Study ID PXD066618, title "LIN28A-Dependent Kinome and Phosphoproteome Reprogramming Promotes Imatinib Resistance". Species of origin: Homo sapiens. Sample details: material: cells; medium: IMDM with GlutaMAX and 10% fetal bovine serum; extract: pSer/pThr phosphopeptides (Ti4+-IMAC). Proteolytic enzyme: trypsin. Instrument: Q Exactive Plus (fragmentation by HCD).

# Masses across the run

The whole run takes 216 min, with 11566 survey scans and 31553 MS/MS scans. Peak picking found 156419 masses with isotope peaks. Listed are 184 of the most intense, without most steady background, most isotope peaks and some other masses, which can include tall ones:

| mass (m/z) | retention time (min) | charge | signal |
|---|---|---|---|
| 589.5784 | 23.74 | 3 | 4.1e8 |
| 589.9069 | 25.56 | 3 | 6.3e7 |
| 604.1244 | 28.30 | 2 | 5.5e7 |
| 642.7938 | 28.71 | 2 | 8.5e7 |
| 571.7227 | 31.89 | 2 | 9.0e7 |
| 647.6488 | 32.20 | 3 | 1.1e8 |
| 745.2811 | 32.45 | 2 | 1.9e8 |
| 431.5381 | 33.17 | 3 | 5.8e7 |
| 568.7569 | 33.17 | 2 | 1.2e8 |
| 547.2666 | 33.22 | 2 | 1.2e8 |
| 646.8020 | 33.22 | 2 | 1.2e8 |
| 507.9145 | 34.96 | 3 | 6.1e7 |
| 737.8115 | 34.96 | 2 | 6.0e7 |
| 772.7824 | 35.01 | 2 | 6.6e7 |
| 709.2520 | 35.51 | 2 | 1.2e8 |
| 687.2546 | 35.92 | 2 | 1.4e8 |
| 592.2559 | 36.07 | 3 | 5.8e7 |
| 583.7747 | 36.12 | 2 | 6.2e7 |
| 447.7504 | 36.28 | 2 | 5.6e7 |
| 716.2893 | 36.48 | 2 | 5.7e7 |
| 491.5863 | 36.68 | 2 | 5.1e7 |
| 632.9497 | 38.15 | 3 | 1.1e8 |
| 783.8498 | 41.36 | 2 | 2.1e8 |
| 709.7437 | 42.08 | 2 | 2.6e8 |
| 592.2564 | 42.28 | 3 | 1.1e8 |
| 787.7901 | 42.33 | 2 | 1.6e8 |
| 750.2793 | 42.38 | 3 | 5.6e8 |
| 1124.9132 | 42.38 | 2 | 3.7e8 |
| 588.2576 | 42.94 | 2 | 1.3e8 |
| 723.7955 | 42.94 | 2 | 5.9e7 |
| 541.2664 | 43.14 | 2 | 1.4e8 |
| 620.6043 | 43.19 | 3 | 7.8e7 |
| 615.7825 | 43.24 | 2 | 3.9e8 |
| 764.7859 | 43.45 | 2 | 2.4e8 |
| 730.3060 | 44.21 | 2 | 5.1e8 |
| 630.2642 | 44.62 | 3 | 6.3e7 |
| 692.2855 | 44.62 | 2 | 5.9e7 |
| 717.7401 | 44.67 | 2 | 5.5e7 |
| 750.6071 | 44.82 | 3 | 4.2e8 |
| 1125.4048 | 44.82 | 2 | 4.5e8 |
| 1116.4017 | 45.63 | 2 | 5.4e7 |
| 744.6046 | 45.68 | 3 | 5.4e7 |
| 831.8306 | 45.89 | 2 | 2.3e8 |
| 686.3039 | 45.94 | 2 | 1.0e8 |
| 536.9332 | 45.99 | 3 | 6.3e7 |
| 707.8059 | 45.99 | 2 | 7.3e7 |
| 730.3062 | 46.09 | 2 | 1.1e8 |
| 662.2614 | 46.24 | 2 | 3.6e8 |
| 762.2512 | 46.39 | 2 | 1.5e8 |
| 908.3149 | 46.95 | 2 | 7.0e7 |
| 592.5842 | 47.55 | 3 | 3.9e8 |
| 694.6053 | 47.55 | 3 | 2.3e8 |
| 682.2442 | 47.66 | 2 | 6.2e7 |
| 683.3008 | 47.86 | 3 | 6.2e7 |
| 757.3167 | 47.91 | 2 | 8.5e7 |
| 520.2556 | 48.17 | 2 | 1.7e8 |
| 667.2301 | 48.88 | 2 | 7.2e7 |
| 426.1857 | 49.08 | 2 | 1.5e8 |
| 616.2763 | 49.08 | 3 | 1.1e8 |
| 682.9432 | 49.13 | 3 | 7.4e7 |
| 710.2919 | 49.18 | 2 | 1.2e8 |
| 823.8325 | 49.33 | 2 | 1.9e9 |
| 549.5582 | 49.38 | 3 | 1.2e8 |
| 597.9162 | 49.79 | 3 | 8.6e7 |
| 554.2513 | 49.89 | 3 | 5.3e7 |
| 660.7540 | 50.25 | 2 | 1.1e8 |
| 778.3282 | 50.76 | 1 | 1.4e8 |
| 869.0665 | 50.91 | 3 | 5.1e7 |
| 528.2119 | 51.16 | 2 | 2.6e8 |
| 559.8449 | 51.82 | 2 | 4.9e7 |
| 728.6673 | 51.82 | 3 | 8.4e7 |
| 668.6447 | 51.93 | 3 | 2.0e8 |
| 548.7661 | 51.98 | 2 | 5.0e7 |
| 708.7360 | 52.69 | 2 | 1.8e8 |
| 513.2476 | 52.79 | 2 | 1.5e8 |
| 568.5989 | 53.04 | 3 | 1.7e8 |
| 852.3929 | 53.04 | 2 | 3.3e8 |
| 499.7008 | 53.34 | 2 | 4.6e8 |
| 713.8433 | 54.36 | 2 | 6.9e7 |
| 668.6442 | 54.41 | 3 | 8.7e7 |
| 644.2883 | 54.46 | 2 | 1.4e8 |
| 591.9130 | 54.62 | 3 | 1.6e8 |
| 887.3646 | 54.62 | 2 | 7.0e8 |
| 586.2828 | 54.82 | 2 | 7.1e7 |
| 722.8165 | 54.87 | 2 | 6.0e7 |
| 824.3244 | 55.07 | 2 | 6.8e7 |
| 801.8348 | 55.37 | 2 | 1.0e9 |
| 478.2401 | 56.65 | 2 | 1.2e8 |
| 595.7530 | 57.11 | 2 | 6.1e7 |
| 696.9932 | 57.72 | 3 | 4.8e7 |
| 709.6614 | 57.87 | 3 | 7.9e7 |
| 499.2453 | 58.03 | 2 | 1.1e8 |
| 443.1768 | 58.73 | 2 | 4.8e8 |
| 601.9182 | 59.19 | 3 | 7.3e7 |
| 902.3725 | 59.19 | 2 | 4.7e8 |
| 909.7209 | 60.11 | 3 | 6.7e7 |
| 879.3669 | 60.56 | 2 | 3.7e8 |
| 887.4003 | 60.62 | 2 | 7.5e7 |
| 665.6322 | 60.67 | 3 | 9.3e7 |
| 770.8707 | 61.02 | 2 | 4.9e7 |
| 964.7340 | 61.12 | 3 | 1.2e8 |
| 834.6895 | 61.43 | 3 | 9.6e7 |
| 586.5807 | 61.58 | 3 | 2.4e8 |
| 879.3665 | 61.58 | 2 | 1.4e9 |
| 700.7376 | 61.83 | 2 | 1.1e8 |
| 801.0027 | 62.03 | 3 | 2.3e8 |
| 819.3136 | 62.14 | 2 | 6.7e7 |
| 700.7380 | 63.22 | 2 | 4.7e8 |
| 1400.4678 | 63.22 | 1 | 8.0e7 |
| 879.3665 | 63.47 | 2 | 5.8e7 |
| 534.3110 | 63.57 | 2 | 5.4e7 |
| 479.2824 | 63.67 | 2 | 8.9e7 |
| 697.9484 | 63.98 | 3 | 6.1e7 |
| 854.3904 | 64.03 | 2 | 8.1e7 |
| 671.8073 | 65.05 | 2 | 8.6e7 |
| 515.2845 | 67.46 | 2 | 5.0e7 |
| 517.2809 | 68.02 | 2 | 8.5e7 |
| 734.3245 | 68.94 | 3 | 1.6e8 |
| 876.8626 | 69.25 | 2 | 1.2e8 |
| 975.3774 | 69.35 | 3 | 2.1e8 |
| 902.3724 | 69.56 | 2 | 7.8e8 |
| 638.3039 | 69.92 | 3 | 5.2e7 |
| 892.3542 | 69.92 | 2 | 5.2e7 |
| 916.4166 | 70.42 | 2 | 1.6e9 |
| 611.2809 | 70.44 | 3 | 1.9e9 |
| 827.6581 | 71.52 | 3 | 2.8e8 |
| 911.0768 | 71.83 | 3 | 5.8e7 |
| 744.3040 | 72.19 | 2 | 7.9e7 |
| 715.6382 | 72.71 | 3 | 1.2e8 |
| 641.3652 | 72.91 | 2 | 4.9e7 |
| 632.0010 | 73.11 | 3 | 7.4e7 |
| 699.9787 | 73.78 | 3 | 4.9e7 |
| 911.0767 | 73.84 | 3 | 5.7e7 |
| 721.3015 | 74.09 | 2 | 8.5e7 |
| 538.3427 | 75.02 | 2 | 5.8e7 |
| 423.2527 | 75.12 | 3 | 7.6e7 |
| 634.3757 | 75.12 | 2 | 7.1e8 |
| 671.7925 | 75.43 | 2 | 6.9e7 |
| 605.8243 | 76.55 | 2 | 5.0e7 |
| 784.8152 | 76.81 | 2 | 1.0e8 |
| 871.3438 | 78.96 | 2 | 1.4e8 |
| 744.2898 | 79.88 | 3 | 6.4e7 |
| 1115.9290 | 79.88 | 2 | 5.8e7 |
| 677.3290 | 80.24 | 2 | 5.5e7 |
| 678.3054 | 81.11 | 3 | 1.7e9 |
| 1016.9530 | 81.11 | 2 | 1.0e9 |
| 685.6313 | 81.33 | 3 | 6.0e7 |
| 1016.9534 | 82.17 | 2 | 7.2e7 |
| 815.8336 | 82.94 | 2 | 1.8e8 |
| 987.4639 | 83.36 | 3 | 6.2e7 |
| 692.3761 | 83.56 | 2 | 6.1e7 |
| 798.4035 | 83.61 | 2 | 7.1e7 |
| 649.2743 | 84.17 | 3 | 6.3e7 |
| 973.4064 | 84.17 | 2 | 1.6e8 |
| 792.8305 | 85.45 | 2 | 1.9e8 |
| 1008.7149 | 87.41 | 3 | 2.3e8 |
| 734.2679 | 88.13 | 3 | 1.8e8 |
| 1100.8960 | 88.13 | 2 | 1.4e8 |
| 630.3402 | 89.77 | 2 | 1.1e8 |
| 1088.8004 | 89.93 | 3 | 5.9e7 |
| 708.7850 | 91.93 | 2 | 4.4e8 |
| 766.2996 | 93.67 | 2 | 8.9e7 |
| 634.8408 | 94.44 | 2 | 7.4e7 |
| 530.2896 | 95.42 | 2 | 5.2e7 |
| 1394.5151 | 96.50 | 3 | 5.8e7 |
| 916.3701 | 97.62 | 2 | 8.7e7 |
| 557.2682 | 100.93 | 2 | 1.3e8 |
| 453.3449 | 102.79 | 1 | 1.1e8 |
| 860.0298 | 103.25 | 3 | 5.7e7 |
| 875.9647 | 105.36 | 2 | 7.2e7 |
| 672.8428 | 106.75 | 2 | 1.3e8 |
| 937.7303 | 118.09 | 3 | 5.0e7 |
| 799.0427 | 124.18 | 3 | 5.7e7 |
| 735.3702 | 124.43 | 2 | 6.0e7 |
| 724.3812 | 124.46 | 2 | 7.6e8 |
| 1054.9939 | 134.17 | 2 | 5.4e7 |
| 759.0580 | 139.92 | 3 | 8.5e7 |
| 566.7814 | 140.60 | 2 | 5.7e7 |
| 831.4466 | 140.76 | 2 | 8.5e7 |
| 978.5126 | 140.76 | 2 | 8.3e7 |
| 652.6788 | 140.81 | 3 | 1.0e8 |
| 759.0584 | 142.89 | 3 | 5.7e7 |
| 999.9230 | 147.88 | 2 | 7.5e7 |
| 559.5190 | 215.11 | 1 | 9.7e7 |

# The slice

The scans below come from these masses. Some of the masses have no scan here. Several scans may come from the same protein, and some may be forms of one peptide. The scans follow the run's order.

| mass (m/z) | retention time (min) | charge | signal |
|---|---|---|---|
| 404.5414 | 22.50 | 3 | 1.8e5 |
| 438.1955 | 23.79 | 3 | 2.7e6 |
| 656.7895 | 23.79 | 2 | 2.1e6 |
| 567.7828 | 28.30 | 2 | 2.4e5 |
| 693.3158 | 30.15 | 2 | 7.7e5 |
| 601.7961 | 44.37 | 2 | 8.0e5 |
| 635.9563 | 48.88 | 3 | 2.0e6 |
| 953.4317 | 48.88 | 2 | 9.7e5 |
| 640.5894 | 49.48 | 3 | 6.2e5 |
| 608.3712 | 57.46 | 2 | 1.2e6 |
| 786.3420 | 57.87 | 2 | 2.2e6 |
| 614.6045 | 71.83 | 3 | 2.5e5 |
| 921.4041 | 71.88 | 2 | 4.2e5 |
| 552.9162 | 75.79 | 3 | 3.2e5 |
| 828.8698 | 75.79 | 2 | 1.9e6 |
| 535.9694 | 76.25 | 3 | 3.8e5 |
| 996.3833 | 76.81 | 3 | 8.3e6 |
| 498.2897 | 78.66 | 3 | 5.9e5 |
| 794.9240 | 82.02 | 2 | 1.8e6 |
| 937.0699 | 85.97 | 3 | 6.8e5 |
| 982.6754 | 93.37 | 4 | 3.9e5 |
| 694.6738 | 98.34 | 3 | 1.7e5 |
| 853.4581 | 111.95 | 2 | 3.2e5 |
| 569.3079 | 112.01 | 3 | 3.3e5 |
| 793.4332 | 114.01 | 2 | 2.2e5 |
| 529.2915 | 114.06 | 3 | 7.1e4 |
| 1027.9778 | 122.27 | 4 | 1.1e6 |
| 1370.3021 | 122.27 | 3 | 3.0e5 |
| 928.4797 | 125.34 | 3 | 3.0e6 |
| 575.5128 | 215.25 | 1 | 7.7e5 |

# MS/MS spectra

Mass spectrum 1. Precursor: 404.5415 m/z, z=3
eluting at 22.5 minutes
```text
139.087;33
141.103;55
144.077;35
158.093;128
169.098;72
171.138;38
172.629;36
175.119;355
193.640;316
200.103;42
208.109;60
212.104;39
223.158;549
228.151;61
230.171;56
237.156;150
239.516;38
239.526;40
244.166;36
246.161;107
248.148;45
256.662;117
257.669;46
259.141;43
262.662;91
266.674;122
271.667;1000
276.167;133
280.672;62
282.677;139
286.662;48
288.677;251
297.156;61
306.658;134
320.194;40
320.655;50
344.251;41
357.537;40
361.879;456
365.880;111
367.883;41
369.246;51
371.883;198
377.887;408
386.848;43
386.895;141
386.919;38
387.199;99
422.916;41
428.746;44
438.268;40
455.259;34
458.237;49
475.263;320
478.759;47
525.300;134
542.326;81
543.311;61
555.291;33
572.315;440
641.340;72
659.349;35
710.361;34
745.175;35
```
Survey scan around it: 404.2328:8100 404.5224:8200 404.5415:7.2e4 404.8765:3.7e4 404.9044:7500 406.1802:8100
Call: [TMT6plex]-RSS[Phospho]PAQTR, probability 0.70 or [TMT6plex]-RS[Phospho]SPAQTR, probability 0.20
The doubt is over which residue is modified.
Peak annotations (first sequence): int. PA-CO 141.10, y1-NH3 158.09, int. PA 169.10, y1 175.12, b1 2+ 193.64, int. AQ 200.10, b2-H2O 2+ 228.15, intact tag 230.17, b2 2+ 237.16, y2-NH3 259.14, b3-H3PO4 2+ 271.67, y2 276.17, y5 2+ 286.66, int. PAQ 297.16, b4-H3PO4 2+ 320.19, b3 2+ 320.66, precursor-H3PO4 3+ 371.88, y3-NH3 387.20, y4-NH3 458.24, y4 475.26, b3-H3PO4 542.33, y5-NH3 555.29, y5 572.32, y6-H3PO4 641.34

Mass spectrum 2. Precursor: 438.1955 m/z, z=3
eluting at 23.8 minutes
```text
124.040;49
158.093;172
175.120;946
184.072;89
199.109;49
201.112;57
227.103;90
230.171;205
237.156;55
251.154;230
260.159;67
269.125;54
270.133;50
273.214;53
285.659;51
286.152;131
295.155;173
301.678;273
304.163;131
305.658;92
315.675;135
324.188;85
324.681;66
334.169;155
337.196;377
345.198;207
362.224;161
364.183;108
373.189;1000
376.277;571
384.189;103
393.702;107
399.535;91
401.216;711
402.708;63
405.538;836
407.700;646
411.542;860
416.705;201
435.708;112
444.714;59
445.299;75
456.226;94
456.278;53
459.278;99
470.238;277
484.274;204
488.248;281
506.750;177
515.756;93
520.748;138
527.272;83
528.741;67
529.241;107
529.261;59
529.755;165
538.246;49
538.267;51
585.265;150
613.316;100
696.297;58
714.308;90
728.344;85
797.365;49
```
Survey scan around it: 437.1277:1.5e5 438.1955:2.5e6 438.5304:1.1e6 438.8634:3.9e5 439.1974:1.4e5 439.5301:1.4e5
Call: [TMT6plex]-DREDS[Phospho]PER, probability 0.99
Peak annotations: y1-NH3 158.09, y1 175.12, int. PE-CO 199.11, y3 2+ 201.11, int. PE 227.10, intact tag 230.17, b2 2+ 251.15, y2-H2O 286.15, y2 304.16, b3 2+ 315.68, b1 345.20, b4-H2O 2+ 364.18, b4 2+ 373.19, y3-NH3 384.19, y3 401.22, precursor-H3PO4 3+ 405.54, b5-H3PO4 2+ 407.70, y7-H3PO4 2+ 435.71, b6-H3PO4 2+ 456.23, y4-H3PO4 470.24, b2-NH3 484.27, b7-H3PO4 2+ 520.75, y5-H3PO4 585.27, b3-NH3 613.32, y6-H3PO4 714.31, b4-NH3 728.34

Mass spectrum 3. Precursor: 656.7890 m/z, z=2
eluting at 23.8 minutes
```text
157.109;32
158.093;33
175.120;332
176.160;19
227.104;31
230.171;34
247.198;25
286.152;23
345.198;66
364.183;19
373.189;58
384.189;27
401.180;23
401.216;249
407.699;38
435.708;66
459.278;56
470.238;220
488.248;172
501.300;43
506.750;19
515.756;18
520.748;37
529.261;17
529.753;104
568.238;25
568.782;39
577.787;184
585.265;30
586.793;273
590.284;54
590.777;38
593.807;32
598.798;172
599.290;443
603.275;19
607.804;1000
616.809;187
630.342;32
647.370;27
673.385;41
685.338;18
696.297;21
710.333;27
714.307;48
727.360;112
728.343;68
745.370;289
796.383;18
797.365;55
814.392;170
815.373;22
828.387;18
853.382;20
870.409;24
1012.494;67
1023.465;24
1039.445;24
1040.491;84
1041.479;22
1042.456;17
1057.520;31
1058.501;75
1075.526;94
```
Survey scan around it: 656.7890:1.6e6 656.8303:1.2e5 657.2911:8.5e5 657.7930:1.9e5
Same neutral mass as scan 2, in a different charge state and at about the same time. Recurring here: that scan's b1, b4 2+, y1 and y3.
Call: [TMT6plex]-DREDS[Phospho]PER, probability 0.99
Peak annotations: y1-H2O 157.11, y1-NH3 158.09, y1 175.12, int. PE 227.10, intact tag 230.17, y2-H2O 286.15, b1 345.20, b4-H2O 2+ 364.18, b4 2+ 373.19, y3-NH3 384.19, int. RED 401.18, y3 401.22, b5-H3PO4 2+ 407.70, y7-H3PO4 2+ 435.71, y4-H3PO4 470.24, b2 501.30, b7-H3PO4 2+ 520.75, y5-H3PO4 585.27, precursor-H3PO4 2+ 607.80, b3 630.34, y6-H3PO4 714.31, b4-H2O 727.36, b4-NH3 728.34, b4 745.37, b5-H3PO4 814.39, y7-H3PO4 870.41, b7-H3PO4 1040.49

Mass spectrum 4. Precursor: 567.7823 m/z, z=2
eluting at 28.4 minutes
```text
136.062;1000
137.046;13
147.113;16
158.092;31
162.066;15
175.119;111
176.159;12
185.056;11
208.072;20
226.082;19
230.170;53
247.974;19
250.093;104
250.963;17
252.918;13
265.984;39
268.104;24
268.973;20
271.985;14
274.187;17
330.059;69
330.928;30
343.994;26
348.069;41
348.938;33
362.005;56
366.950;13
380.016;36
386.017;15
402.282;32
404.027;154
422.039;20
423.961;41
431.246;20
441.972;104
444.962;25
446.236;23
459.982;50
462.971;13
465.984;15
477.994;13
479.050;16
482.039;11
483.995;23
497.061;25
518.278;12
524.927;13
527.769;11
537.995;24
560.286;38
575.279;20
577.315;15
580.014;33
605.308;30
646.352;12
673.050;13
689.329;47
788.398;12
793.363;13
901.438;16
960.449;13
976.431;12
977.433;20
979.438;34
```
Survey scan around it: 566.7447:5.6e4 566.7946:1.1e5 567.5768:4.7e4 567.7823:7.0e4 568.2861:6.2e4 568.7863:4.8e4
Call: [TMT6plex]-QSDEVGDR, probability 0.90
Peak annotations: y1-NH3 158.09, y1 175.12, intact tag 230.17, y4 446.24, b3 560.29, y5 575.28, b4 689.33, b5 788.40, b7 960.45

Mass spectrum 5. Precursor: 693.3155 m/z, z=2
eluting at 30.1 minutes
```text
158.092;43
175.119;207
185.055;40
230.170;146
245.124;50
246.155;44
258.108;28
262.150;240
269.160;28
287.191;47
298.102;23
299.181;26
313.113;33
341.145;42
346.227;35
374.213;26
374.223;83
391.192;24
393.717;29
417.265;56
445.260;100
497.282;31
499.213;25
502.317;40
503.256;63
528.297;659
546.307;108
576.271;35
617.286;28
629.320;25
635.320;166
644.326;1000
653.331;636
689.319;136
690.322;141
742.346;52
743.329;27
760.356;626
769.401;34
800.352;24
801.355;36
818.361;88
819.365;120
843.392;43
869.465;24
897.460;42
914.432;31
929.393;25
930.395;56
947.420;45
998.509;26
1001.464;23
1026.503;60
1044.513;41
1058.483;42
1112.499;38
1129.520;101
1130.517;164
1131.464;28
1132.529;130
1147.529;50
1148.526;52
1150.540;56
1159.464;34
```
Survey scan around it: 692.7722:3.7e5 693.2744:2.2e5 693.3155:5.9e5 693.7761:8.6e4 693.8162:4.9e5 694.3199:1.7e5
Call: [TMT6plex]-GSAT[Phospho]PSGQESR, probability 0.99
Peak annotations: y1-NH3 158.09, y1 175.12, intact tag 230.17, y2-NH3 245.12, int. QE 258.11, y2 262.15, b1 287.19, a2 346.23, b2 374.22, y3 391.19, a3 417.27, b3 445.26, int. PSGQE 499.21, b4-H3PO4 528.30, y5 576.27, precursor-H3PO4 2+ 644.33, y7-H2O 742.35, y7-NH3 743.33, y7 760.36, b7-H3PO4 769.40, y8-H3PO4 843.39, b8-H3PO4 897.46, y9-H3PO4 914.43, y10-H3PO4 1001.46, b9-H3PO4 1026.50

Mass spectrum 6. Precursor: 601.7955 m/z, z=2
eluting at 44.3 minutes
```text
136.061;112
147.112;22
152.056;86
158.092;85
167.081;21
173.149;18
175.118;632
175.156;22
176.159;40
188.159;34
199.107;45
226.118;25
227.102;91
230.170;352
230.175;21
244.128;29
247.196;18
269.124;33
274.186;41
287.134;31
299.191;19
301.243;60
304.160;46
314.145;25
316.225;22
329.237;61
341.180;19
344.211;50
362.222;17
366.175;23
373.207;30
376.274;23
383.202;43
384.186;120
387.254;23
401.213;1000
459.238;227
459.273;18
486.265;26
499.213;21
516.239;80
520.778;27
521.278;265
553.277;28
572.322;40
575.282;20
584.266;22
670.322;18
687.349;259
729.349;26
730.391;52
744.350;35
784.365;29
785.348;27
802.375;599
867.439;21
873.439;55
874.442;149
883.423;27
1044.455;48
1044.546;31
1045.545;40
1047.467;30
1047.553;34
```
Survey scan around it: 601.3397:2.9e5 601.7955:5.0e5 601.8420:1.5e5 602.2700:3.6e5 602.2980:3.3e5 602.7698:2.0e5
Call: [TMT6plex]-NDLDDPER, probability 0.99
Peak annotations: y1-NH3 158.09, y1 175.12, int. PE-CO 199.11, int. PE 227.10, intact tag 230.17, y2-NH3 287.13, y2 304.16, b1 344.21, y3-H2O 383.20, y3-NH3 384.19, y3 401.21, b2 459.24, y4-NH3 499.21, y4 516.24, b3 572.32, b4-NH3 670.32, b4 687.35, y6 744.35, b5-H2O 784.37, b5-NH3 785.35, b5 802.38

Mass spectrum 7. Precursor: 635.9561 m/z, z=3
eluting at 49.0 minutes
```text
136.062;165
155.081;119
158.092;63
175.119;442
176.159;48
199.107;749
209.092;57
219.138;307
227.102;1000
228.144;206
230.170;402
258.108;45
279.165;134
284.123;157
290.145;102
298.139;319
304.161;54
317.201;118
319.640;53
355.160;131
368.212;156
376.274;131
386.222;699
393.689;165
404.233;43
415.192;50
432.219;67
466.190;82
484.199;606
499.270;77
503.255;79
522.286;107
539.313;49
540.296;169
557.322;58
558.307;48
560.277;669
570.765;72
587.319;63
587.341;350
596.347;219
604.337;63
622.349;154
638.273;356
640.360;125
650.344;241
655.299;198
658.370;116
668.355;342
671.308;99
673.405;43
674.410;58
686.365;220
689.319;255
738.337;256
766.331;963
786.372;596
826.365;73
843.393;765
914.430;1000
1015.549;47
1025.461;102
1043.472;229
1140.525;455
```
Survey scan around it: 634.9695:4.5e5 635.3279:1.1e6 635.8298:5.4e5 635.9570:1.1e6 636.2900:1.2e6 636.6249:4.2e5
Call: [TMT6plex]-SS[Phospho]PGQPEAGPEGAQER, probability 0.98
Peak annotations: int. PG 155.08, y1-NH3 158.09, y1 175.12, int. PE-CO 199.11, int. PE-H2O 209.09, int. PE 227.10, intact tag 230.17, int. QE 258.11, int. GPE 284.12, int. PEA 298.14, y2 304.16, b1 317.20, int. QPE 355.16, b2-H3PO4 386.22, y7 2+ 393.69, y3-NH3 415.19, y3 432.22, b2-H2O 466.19, b2 484.20, y4 503.26, b4-H3PO4 540.30, y5 560.28, y11 2+ 570.77, b4 638.27, b5-H3PO4 668.36, y6-H2O 671.31, y6 689.32, a5 738.34, b5 766.33, y7 786.37, y8-NH3 826.37, y8 843.39, y9 914.43, y10-H2O 1025.46, y10 1043.47, y11 1140.53

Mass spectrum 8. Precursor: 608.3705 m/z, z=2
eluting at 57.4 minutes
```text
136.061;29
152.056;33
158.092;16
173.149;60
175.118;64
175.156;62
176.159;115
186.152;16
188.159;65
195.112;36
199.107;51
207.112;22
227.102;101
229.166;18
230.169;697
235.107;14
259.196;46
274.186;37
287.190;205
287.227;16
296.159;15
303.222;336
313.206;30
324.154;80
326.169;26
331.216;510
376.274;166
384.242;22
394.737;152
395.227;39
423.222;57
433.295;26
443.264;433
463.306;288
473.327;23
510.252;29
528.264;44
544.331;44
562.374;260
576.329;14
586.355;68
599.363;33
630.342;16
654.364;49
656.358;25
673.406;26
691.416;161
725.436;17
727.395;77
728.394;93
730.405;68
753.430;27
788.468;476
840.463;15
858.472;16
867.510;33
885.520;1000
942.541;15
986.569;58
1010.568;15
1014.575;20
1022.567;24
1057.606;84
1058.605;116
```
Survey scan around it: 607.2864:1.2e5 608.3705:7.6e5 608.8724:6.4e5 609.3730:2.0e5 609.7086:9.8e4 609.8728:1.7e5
Call: [TMT6plex]-TPPEVSK[TMT6plex], probability 0.99
Peak annotations: int. PP 195.11, int. PE-CO 199.11, int. PE 227.10, intact tag 230.17, a1 303.22, int. PPE 324.15, int. PEV 326.17, b1 331.22, y1 376.27, y5 2+ 394.74, int. PPEV 423.22, y6 2+ 443.26, y2 463.31, int. PPEVS 510.25, y3 562.37, precursor-H2O 2+ 599.36, b4 654.36, y4-H2O 673.41, y4 691.42, a5 725.44, b5 753.43, y5 788.47, b6 840.46, y6-H2O 867.51, y6 885.52

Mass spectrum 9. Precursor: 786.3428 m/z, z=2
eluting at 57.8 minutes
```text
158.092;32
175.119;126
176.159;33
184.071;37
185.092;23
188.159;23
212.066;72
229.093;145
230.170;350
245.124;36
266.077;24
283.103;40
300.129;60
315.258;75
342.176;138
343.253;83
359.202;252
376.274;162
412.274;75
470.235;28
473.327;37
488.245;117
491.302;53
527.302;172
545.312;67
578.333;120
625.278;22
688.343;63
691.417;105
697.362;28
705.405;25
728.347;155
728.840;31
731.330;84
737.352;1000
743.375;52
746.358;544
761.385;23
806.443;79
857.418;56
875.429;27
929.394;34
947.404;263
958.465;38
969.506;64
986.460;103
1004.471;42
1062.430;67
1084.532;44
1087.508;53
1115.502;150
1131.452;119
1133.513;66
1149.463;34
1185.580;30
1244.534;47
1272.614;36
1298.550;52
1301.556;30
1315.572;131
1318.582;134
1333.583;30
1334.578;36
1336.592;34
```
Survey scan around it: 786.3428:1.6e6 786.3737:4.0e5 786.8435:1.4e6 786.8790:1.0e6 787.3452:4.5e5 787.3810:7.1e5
Call: [TMT6plex]-LS[Phospho]DSENEEPSR, probability 0.99
Peak annotations: y1-NH3 158.09, y1 175.12, int. PS 185.09, intact tag 230.17, y2-NH3 245.12, a1 315.26, y3-NH3 342.18, b1 343.25, y3 359.20, b2-H3PO4 412.27, y4-H2O 470.24, y4 488.25, b3-H3PO4 527.30, b3 625.28, y6 731.33, precursor-H3PO4 2+ 737.35, b5-H3PO4 743.38, b6-H3PO4 857.42, y8-H2O 929.39, y8 947.40, b7-H3PO4 986.46, y9 1062.43, b8-H3PO4 1115.50, y10-H3PO4 1131.45

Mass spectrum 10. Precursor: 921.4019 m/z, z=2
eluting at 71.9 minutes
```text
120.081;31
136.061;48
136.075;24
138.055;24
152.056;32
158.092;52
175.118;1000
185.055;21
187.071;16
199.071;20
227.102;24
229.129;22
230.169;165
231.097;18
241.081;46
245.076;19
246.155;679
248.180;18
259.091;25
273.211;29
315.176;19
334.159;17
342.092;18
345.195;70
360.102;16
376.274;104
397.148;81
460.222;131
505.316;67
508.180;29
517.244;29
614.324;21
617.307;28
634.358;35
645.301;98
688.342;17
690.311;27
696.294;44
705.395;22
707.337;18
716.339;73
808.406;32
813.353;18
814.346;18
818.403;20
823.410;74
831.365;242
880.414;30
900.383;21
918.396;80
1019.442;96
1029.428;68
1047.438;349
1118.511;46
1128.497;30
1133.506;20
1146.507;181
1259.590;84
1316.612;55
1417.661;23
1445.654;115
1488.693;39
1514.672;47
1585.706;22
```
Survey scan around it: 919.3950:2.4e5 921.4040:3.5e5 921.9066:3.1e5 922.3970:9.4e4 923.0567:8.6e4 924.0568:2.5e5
Call: [TMT6plex]-DDGQADSEVLGEC[Trioxidation]AR, probability 0.90
Peak annotations: y1-NH3 158.09, y1 175.12, int. AD 187.07, y2-NH3 229.13, intact tag 230.17, y2 246.16, b1 345.20, y3 397.15, b2 460.22, y4-H2O 508.18, b3 517.24, a4 617.31, b4 645.30, a5 688.34, y6 696.29, b5 716.34, b6-H2O 813.35, b6-NH3 814.35, b6 831.37, b7-H2O 900.38, b7 918.40, a8 1019.44, b8-H2O 1029.43, b8 1047.44, a9 1118.51, b9-H2O 1128.50, b9 1146.51, b10 1259.59, b11 1316.61, a12 1417.66, b12 1445.65

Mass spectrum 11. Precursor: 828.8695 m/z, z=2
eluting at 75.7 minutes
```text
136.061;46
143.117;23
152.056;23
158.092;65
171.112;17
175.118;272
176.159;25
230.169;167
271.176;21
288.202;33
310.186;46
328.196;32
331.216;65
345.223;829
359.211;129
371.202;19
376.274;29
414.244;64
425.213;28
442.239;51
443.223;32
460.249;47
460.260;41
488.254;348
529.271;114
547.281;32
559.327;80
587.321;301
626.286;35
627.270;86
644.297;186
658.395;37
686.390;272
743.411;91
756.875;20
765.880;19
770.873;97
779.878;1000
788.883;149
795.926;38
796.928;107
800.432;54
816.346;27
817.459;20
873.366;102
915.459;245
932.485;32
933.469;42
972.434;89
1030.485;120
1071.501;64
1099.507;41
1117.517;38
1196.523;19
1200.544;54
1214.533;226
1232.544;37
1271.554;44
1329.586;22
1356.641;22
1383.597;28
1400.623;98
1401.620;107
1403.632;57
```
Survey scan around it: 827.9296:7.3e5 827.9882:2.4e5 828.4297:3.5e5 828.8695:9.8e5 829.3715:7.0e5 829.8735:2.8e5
Call: [TMT6plex]-EEVVGGDDS[Phospho]DGLR, probability 0.99
Peak annotations: int. GL-CO 143.12, y1-NH3 158.09, int. GL 171.11, y1 175.12, intact tag 230.17, y2-NH3 271.18, y2 288.20, y3-NH3 328.20, a1 331.22, y3 345.22, b1 359.21, y4-H2O 442.24, y4-NH3 443.22, y4 460.25, a2 460.26, b2 488.25, y5-H3PO4 529.27, a3 559.33, b3 587.32, y6-H3PO4 644.30, a4 658.40, b4 686.39, b5 743.41, precursor-H3PO4 2+ 779.88, b6 800.43, y8-H3PO4 816.35, y9-H3PO4 873.37, b7 915.46, y10-H3PO4 972.43, b8 1030.49, y11-H3PO4 1071.50, b9-H3PO4 1099.51, y12-H3PO4 1200.54, b10-H3PO4 1214.53, b11-H3PO4 1271.55

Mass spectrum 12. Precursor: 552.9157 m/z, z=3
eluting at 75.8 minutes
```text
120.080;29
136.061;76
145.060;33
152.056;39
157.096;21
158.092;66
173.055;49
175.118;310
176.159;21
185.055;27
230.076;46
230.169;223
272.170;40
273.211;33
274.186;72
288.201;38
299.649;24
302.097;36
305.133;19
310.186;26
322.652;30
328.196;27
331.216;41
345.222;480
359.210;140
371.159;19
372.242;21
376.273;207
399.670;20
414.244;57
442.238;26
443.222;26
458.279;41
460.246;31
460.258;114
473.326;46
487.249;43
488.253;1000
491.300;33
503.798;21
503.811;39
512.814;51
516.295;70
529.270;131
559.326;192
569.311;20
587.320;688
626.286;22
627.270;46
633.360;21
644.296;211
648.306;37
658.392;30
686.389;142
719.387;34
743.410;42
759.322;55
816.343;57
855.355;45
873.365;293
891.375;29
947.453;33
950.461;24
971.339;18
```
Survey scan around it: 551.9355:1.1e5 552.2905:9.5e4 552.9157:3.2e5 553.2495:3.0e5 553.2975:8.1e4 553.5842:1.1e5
Same neutral mass as scan 11, in a different charge state and at about the same time. Recurring here: scan 11's b2, b3, b4, b5, y1, y2, y3 and y4.
Call: [TMT6plex]-EEVVGGDDS[Phospho]DGLR, probability 0.99
Peak annotations: int. GD-CO 145.06, int. VG 157.10, y1-NH3 158.09, int. GD 173.06, y1 175.12, int. GGD 230.08, intact tag 230.17, y2 288.20, y6-H3PO4 2+ 322.65, y3-NH3 328.20, a1 331.22, y3 345.22, b1 359.21, y4-H2O 442.24, y4-NH3 443.22, y4 460.25, a2 460.26, b2 488.25, y5-H3PO4 529.27, a3 559.33, b3-H2O 569.31, b3 587.32, y6-H3PO4 644.30, a4 658.39, b4 686.39, b5 743.41, y7-H3PO4 759.32, y8-H3PO4 816.34, y9-H3PO4 873.37, y9 971.34

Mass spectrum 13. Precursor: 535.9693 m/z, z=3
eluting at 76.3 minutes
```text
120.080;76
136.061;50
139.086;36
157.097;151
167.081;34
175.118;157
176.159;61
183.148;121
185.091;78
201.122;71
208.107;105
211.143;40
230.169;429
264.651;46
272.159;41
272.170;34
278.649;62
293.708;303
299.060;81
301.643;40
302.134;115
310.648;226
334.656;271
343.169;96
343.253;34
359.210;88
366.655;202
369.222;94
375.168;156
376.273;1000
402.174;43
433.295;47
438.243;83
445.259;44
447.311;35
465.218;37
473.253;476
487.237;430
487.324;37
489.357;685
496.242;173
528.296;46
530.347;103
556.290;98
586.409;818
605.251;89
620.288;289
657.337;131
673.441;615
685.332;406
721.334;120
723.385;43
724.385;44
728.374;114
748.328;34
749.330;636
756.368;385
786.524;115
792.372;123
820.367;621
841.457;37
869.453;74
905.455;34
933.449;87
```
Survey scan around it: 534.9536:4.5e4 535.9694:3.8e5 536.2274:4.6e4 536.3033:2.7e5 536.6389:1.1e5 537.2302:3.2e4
Call: [TMT6plex]-ENM[Oxidation]EAISPLK[TMT6plex], probability 0.99
Peak annotations: int. SP-CO 157.10, int. SP-H2O 167.08, int. PL-CO 183.15, int. SP 185.09, int. IS 201.12, int. PL 211.14, intact tag 230.17, int. AIS 272.16, y3 2+ 293.71, b1 359.21, y1 376.27, a2 445.26, b2 473.25, y2 489.36, b3-CH4SO 556.29, y3 586.41, b3 620.29, y4 673.44, b4-CH4SO 685.33, a4 721.33, b4 749.33, b5-CH4SO 756.37, y5 786.52, a5 792.37, b5 820.37, b6-CH4SO 869.45, a6 905.46, b6 933.45

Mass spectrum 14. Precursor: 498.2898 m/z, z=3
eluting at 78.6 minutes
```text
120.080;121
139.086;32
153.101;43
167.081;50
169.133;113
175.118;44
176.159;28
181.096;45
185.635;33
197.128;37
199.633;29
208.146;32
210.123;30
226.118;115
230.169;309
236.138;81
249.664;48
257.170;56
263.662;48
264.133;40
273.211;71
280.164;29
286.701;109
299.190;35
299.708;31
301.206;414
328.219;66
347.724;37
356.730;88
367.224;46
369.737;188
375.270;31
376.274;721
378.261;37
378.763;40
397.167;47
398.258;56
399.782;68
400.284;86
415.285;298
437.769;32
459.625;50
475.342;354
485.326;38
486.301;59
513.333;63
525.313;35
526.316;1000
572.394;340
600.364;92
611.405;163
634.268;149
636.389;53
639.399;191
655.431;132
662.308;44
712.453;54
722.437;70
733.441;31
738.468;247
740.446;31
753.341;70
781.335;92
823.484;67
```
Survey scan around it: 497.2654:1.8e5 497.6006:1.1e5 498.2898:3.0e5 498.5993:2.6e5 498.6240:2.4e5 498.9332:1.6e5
Call: [TMT6plex]-APQITT[Phospho]PVK[TMT6plex], probability 0.99
Peak annotations: int. PV-CO 169.13, int. PV 197.13, int. PQ 226.12, intact tag 230.17, a1 273.21, y3 2+ 286.70, b1 301.21, y4-H3PO4 2+ 328.22, y1 376.27, b2 398.26, y2 475.34, b3 526.32, y3 572.39, a4 611.41, b4 639.40, y4-H3PO4 655.43, a5 712.45, b5-H2O 722.44, b5 740.45, b6-H3PO4 823.48

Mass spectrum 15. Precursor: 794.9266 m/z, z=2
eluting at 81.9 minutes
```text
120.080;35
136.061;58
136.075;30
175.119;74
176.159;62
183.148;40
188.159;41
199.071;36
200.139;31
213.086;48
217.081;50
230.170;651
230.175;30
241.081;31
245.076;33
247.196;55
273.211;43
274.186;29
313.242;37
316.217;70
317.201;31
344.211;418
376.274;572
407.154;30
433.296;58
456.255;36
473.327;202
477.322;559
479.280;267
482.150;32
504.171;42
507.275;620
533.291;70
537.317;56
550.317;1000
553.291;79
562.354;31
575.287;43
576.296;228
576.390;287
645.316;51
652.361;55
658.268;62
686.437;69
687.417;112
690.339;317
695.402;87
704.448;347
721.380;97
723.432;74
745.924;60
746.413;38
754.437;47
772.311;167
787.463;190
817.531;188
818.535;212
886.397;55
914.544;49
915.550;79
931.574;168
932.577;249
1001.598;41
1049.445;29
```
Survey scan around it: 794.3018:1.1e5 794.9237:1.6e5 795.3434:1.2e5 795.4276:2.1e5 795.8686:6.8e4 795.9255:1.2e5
Call: [TMT6plex]-NYC[Trioxidation]NIQVTK[TMT6plex], probability 0.90
Peak annotations: immonium Y 136.08, intact tag 230.17, a1 316.22, b1 344.21, y1 376.27, y2 477.32, a2 479.28, b2 507.28, y3 576.39, b3 658.27, y4-H2O 686.44, y4-NH3 687.42, y4 704.45, b4 772.31, y5 817.53, y6-NH3 914.54, y6 931.57

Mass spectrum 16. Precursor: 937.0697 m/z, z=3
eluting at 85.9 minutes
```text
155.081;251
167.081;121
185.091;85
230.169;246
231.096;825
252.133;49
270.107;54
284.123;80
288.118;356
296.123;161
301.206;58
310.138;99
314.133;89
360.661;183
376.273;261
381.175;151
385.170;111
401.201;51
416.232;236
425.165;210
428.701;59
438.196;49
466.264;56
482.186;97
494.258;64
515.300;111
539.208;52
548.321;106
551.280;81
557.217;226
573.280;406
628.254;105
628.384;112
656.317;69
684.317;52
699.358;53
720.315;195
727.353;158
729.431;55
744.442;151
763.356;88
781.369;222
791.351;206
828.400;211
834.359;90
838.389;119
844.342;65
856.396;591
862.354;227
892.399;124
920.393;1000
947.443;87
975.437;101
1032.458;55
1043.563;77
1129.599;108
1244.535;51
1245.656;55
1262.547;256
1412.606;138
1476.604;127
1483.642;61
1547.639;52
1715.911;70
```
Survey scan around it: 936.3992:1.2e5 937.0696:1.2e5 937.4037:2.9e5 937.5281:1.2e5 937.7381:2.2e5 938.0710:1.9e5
Call: [TMT6plex]-GGGGDM[Oxidation]AEPSEAGDAPPDDGPPGELGPD, probability 0.90
Peak annotations: int. GP 155.08, int. PS-H2O 167.08, int. PS 185.09, intact tag 230.17, y2 231.10, int. GPP 252.13, y3-H2O 270.11, int. DAP 284.12, y3 288.12, int. EPS-H2O 296.12, int. PPD 310.14, int. EPS 314.13, int. DAPP 381.18, int. AEPS 385.17, y4 401.20, int. PPDD 425.17, int. PPDDG 482.19, int. PPGEL 494.26, int. PPGELG 551.28, int. PSEAGD 557.22, b5 573.28, b6-CH4SO 656.32, y7 684.32, b6 720.32, b7-CH4SO 727.35, y8-H2O 763.36, y8 781.37, b7 791.35, y9 838.39, b8-CH4SO 856.40, a8 892.40, b8 920.39, y13-H2O 1244.54, y13 1262.55, b14-CH4SO 1412.61, b14 1476.60, b15-CH4SO 1483.64, b15 1547.64

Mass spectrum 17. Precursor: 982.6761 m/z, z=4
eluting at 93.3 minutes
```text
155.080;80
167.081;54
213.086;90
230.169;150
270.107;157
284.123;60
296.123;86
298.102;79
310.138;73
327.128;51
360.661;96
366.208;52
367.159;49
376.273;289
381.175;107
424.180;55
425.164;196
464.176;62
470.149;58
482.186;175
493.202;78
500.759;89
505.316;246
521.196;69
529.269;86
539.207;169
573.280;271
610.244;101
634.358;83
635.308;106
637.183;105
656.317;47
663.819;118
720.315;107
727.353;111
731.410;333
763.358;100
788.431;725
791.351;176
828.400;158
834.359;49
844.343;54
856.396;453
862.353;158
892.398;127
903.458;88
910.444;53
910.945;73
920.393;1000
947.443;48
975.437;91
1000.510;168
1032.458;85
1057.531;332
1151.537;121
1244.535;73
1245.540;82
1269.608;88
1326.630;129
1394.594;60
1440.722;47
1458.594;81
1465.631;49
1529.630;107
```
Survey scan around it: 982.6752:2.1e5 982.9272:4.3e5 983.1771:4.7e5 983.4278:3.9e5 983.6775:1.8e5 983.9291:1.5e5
Relative to scan 16, this peptide measures about 1118.49 Da heavier. Shared peaks include scan 16's b5, b6, b7 and b8.
Call: [TMT6plex]-GGGGDM[Oxidation]AEPS[Phospho]EAGDAPPDDGPPGELGPDGPDGPEEK[TMT6plex], probability 0.90
Peak annotations: int. GP 155.08, int. PD 213.09, intact tag 230.17, int. DGP 270.11, int. DAP 284.12, int. PPD 310.14, int. GPDG 327.13, y4 2+ 366.21, int. DGPP 367.16, y1 376.27, int. DAPP 381.18, int. PPDD 425.16, int. PPDDG 482.19, y7 2+ 500.76, y2 505.32, y8 2+ 529.27, int. PDGPDG 539.21, b5 573.28, y3 634.36, y10 2+ 635.31, int. PS[Phospho]EAGD 637.18, b6-CH4SO 656.32, y11 2+ 663.82, b6 720.32, b7-CH4SO 727.35, y4 731.41, a7 763.36, y5 788.43, b7 791.35, b8-CH4SO 856.40, a8 892.40, y6 903.46, y16 2+ 910.44, y16 2+ isotope 910.95, b8 920.39, y7 1000.51, y8 1057.53, y10 1269.61, y11 1326.63, b14-H3PO4 1458.59, b15-H3PO4 1529.63

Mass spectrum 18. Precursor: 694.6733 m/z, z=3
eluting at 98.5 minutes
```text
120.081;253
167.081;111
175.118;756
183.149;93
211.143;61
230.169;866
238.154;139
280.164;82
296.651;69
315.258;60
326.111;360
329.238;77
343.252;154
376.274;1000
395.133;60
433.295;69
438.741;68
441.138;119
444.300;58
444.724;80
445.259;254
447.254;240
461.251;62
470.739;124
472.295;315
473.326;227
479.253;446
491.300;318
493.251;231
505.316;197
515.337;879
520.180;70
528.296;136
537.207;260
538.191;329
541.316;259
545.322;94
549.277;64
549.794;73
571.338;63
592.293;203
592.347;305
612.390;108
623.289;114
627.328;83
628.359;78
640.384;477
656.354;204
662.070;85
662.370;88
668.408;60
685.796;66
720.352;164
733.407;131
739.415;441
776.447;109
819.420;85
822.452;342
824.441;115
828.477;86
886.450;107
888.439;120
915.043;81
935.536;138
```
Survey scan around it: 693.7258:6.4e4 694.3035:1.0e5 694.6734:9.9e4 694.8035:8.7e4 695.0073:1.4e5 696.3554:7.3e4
Call: [TMT6plex]-GSAM[Oxidation]QVS[Phospho]PLM[Oxidation]FTDK[TMT6plex], probability 0.99
Peak annotations: immonium F 120.08, intact tag 230.17, y1 376.27, int. QVS[Phospho] 395.13, b3 445.26, y2 491.30, b4-CH4SO 528.30, b4 592.29, y3 592.35, y8-H2O 2+ 623.29, b5-CH4SO 656.35, b5 720.35, y4 739.42, b6 819.42, y5-CH4SO 822.45, y5 886.45, b7-H3PO4 888.44, y6-CH4SO 935.54

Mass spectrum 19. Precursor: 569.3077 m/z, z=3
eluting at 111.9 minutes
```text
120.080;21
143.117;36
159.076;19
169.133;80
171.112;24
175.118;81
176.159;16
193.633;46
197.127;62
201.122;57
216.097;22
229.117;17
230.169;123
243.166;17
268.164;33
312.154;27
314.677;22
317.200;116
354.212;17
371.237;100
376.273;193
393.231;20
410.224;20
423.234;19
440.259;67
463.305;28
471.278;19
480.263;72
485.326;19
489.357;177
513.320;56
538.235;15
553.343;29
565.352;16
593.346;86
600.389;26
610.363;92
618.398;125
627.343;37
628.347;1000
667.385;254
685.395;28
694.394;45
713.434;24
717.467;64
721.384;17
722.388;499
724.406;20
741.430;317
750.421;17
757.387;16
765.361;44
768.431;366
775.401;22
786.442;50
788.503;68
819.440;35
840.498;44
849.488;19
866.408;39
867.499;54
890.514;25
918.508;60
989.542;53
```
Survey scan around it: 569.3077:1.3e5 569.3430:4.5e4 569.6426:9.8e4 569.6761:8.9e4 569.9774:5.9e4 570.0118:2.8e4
Call: [TMT6plex]-SPVDIVTGGIS[Phospho]PVR, probability 0.99
Peak annotations: int. GI-CO 143.12, int. TG 159.08, int. PV-CO 169.13, int. GI 171.11, y1 175.12, int. PV 197.13, int. VT 201.12, int. TGG 216.10, int. DI 229.12, intact tag 230.17, int. PVD 312.15, b1 317.20, y3-NH3 354.21, y3 371.24, y4-H3PO4 440.26, a3 485.33, b3 513.32, y4 538.24, y5-H3PO4 553.34, y6-H3PO4 610.36, b4 628.35, y7-H3PO4 667.39, a5 713.43, b5 741.43, y7 765.36, y8-H3PO4 768.43, b6 840.50, y8 866.41, y9-H3PO4 867.50
Probable co-eluting peptide: [TMT6plex]-YSLEPVAVELK[TMT6plex] [z=3] - y1 376.27, b2 480.26, y2 489.36, b3 593.35, y3 618.40, y4 717.47, b4 722.39, y5 788.50, b5 819.44, b6 918.51, b7 989.54

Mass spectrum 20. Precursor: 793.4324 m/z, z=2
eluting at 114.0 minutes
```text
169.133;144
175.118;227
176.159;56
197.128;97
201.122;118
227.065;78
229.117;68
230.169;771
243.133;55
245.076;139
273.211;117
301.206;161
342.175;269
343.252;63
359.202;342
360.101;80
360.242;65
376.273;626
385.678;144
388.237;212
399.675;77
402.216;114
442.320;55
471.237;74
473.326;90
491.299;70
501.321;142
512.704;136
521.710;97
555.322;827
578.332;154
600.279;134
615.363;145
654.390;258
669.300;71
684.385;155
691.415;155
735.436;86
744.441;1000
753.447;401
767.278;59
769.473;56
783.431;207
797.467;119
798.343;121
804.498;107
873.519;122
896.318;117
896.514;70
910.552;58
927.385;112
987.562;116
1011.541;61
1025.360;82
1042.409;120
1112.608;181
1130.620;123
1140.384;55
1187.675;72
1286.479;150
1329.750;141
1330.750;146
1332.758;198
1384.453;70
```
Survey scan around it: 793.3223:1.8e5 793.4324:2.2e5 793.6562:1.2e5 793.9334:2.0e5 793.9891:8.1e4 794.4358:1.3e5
Call: [TMT6plex]-ASINS[Phospho]LLSDK[TMT6plex], probability 0.99
Peak annotations: intact tag 230.17, a1 273.21, b1 301.21, a2 360.24, y1 376.27, b2 388.24, a3 473.33, y2 491.30, b3 501.32, y3 578.33, b4 615.36, b5-H3PO4 684.39, y4 691.42, precursor-H3PO4 2+ 744.44, b6-H3PO4 797.47, y5 804.50, y6-H3PO4 873.52, b7-H3PO4 910.55, y7-H3PO4 987.56, b9-H3PO4 1112.61, y9-H3PO4 1187.68

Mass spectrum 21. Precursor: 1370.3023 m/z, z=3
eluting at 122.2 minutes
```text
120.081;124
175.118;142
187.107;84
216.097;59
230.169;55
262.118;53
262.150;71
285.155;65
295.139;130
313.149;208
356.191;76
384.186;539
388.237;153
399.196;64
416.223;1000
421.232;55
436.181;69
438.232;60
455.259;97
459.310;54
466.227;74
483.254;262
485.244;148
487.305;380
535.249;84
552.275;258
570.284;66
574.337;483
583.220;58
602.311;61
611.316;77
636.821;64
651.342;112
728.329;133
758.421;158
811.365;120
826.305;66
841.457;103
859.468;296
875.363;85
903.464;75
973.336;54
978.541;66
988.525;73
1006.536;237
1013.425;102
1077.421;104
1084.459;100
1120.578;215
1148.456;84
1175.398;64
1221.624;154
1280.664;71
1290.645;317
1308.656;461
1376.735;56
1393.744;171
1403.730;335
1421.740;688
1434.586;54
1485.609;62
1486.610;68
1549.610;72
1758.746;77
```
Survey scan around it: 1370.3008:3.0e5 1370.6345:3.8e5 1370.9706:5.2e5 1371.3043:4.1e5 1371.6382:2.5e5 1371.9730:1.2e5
Call: [TMT6plex]-SAVSPSTFNTSIPTNAVSVVSSVDSAQASDM[Oxidation]GGES[Phospho]PGSR, probability 0.99
Peak annotations: immonium F 120.08, y1 175.12, int. VS 187.11, int. NT 216.10, intact tag 230.17, int. FN 262.12, y2 262.15, int. NAV 285.16, int. PTN-H2O 295.14, int. PTN 313.15, int. PTNA 384.19, b2 388.24, y4-NH3 399.20, y4 416.22, a3 459.31, int. PTNAV 483.25, y5-H3PO4 485.24, b3 487.31, int. PTNAVS 570.28, b4 574.34, y5 583.22, y8-H3PO4 728.33, b6 758.42, y8 826.31, b7-H2O 841.46, b7 859.47, y9-H3PO4 875.36, y9 973.34, a8 978.54, b8-H2O 988.53, b8 1006.54, y11-H3PO4 1077.42, b9 1120.58, y12-H3PO4 1148.46, y11 1175.40, b10 1221.62, a11 1280.66, b11-H2O 1290.65, b11 1308.66, a12 1393.74, b12-H2O 1403.73, b12 1421.74, y15-H3PO4 1434.59, y16-H3PO4 1549.61

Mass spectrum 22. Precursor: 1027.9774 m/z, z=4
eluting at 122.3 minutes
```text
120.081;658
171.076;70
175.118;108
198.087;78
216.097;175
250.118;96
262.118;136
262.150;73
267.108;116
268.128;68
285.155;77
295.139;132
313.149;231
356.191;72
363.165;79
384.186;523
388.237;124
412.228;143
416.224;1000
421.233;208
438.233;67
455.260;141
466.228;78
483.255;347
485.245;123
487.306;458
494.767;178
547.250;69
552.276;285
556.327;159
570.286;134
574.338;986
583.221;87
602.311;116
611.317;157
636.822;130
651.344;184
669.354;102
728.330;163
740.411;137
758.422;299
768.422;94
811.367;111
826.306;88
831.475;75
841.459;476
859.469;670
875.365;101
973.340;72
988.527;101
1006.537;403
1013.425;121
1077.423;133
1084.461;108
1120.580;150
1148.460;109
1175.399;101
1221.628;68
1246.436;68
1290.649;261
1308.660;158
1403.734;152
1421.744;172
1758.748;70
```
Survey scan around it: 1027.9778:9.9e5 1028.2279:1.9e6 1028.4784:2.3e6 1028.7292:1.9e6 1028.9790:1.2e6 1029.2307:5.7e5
The same neutral mass as scan 21, in a different charge state and at about the same time. Recurring here: that scan's b12, y1, y2, y4, y5, y8, y9 and y11.
Call: [TMT6plex]-SAVSPSTFNTSIPTNAVSVVSSVDSAQASDM[Oxidation]GGES[Phospho]PGSR, probability 0.90
Peak annotations: immonium F 120.08, y1 175.12, int. NT-H2O 198.09, int. NT 216.10, int. FN 262.12, y2 262.15, int. NAV 285.16, int. PTN-H2O 295.14, int. PTN 313.15, int. TFN 363.17, int. PTNA 384.19, b2 388.24, y4 416.22, int. PTNAV 483.26, y5-H3PO4 485.25, b3 487.31, int. PSTFN 547.25, b4-H2O 556.33, int. PTNAVS 570.29, b4 574.34, y5 583.22, y8-H3PO4 728.33, b6-H2O 740.41, b6 758.42, y8 826.31, a7 831.48, b7-H2O 841.46, b7 859.47, y9-H3PO4 875.37, y9 973.34, b8-H2O 988.53, b8 1006.54, y11-H3PO4 1077.42, b9 1120.58, y12-H3PO4 1148.46, y11 1175.40, b10 1221.63, y12 1246.44, b11-H2O 1290.65, b11 1308.66, b12-H2O 1403.73, b12 1421.74

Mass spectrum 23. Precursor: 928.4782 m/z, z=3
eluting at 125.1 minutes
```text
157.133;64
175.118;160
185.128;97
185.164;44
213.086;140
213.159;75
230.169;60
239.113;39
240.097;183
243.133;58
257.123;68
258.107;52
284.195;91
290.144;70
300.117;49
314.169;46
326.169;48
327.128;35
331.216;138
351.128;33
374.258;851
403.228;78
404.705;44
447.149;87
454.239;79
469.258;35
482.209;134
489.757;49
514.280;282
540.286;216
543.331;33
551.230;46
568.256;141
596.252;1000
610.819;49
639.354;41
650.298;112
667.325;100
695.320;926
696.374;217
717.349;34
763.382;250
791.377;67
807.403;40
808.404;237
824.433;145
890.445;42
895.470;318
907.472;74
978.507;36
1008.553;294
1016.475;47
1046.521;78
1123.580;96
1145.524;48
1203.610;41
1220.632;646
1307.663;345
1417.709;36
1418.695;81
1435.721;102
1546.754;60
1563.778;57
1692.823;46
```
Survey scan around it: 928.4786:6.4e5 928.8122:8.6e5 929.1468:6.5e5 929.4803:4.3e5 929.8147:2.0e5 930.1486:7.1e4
Call: [TMT6plex]-TC[Trioxidation]NVLVALEQQSPDIAQGVHLDR, probability 0.90
Peak annotations: int. AL-CO 157.13, y1 175.12, int. AL 185.13, int. VL-CO 185.16, int. PD 213.09, int. VL 213.16, intact tag 230.17, int. EQ-H2O 240.10, int. LE 243.13, int. QQ 257.12, int. EQ 258.11, int. LVA 284.20, y2 290.14, int. SPD 300.12, int. ALE 314.17, int. PDI 326.17, b1 331.22, y3 403.23, b2 482.21, y4 540.29, a3 568.26, b3 596.25, y11 2+ 610.82, y5 639.35, a4 667.33, b4 695.32, y6 696.37, b5-NH3 791.38, y7-NH3 807.40, b5 808.40, y7 824.43, b6-NH3 890.45, y8 895.47, b6 907.47, b7 978.51, y9 1008.55, y10 1123.58, b9-NH3 1203.61, b9 1220.63, y12 1307.66, y13-H2O 1417.71, y13-NH3 1418.70, y13 1435.72, b12-NH3 1546.75, b12 1563.78, y15 1692.82

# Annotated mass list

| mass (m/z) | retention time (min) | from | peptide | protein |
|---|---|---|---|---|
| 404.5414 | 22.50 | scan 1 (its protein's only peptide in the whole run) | [TMT6plex]-RSS[Phospho]PAQTR (site uncertain) | FAF1 (or a close relative) (rests on one peptide) |
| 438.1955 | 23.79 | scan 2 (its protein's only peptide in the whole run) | [TMT6plex]-DREDS[Phospho]PER | CLINT1 (rests on one peptide) |
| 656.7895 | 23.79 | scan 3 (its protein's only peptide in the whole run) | [TMT6plex]-DREDS[Phospho]PER | CLINT1 (rests on one peptide) |
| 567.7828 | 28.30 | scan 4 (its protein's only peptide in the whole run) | [TMT6plex]-QSDEVGDR | TXLNA (rests on one peptide) |
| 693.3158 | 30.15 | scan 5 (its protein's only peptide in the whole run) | [TMT6plex]-GSAT[Phospho]PSGQESR | CBX2 (rests on one peptide) |
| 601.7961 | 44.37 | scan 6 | [TMT6plex]-NDLDDPER | SF3B3 |
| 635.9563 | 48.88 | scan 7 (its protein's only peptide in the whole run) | [TMT6plex]-SS[Phospho]PGQPEAGPEGAQER | TXLNA (rests on one peptide) |
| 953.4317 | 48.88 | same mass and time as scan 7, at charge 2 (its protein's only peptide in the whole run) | [TMT6plex]-SS[Phospho]PGQPEAGPEGAQER | TXLNA (rests on one peptide) |
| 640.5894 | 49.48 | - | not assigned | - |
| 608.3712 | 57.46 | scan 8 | [TMT6plex]-TPPEVSK[TMT6plex] | SF3B3 |
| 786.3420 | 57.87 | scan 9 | [TMT6plex]-LS[Phospho]DSENEEPSR | RNF169 |
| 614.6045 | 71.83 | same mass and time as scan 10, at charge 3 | [TMT6plex]-DDGQADSEVLGEC[Trioxidation]AR | RNF169 |
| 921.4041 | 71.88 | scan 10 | [TMT6plex]-DDGQADSEVLGEC[Trioxidation]AR | RNF169 |
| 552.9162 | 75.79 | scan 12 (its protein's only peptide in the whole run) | [TMT6plex]-EEVVGGDDS[Phospho]DGLR | YY1 (rests on one peptide) |
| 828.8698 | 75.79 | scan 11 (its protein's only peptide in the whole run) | [TMT6plex]-EEVVGGDDS[Phospho]DGLR | YY1 (rests on one peptide) |
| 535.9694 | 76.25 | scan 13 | [TMT6plex]-ENM[Oxidation]EAISPLK[TMT6plex] | ACTL6A |
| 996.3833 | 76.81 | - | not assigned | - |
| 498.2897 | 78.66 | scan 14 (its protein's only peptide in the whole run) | [TMT6plex]-APQITT[Phospho]PVK[TMT6plex] | RTN1 (rests on one peptide) |
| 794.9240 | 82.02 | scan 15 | [TMT6plex]-NYC[Trioxidation]NIQVTK[TMT6plex] | ARCN1 |
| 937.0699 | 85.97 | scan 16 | [TMT6plex]-GGGGDM[Oxidation]AEPSEAGDAPPDDGPPGELGPD | SNRNP70 |
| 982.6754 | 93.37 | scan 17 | [TMT6plex]-GGGGDM[Oxidation]AEPS[Phospho]EAGDAPPDDGPPGELGPDGPDGPEEK[TMT6plex] | SNRNP70 |
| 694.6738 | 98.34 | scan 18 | [TMT6plex]-GSAM[Oxidation]QVS[Phospho]PLM[Oxidation]FTDK[TMT6plex] | LRBA |
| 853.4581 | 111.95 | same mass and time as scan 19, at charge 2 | [TMT6plex]-SPVDIVTGGIS[Phospho]PVR | LRBA |
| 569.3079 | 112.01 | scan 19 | [TMT6plex]-SPVDIVTGGIS[Phospho]PVR | LRBA |
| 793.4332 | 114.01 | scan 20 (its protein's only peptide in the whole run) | [TMT6plex]-ASINS[Phospho]LLSDK[TMT6plex] | ATP7A (rests on one peptide) |
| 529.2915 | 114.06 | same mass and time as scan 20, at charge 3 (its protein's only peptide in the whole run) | [TMT6plex]-ASINS[Phospho]LLSDK[TMT6plex] | ATP7A (rests on one peptide) |
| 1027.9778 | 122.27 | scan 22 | [TMT6plex]-SAVSPSTFNTSIPTNAVSVVSSVDSAQASDM[Oxidation]GGES[Phospho]PGSR | LRBA |
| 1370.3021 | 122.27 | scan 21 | [TMT6plex]-SAVSPSTFNTSIPTNAVSVVSSVDSAQASDM[Oxidation]GGES[Phospho]PGSR | LRBA |
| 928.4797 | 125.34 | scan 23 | [TMT6plex]-TC[Trioxidation]NVLVALEQQSPDIAQGVHLDR | MAT2A |
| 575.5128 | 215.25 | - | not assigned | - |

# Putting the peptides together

- Scans 4 and 7: 2 peptides of Alpha-taxilin (TXLNA, P40222). These scans cover residues 18-33 and 147-154 of its 546 residues.
- Scans 6 and 8: 2 peptides of Splicing factor 3B subunit 3 (SF3B3, Q15393). These scans cover residues 276-283 and 1200-1206 of its 1217 residues.
- Scans 9 and 10: 2 peptides of E3 ubiquitin-protein ligase RNF169 (RNF169, Q8NCN4). These scans cover residues 120-134 and 246-256 of its 708 residues.
- Scans 16 and 17: 2 peptides of U1 small nuclear ribonucleoprotein 70 kDa (SNRNP70, P08621). These scans cover residues 311-346 of its 437 residues.
- Scans 18, 19, 21 and 22: 3 peptides of Lipopolysaccharide-responsive and beige-like anchor protein (LRBA, P50851). These scans cover residues 1488-1501, 1733-1771 and 2490-2503 of its 2863 residues.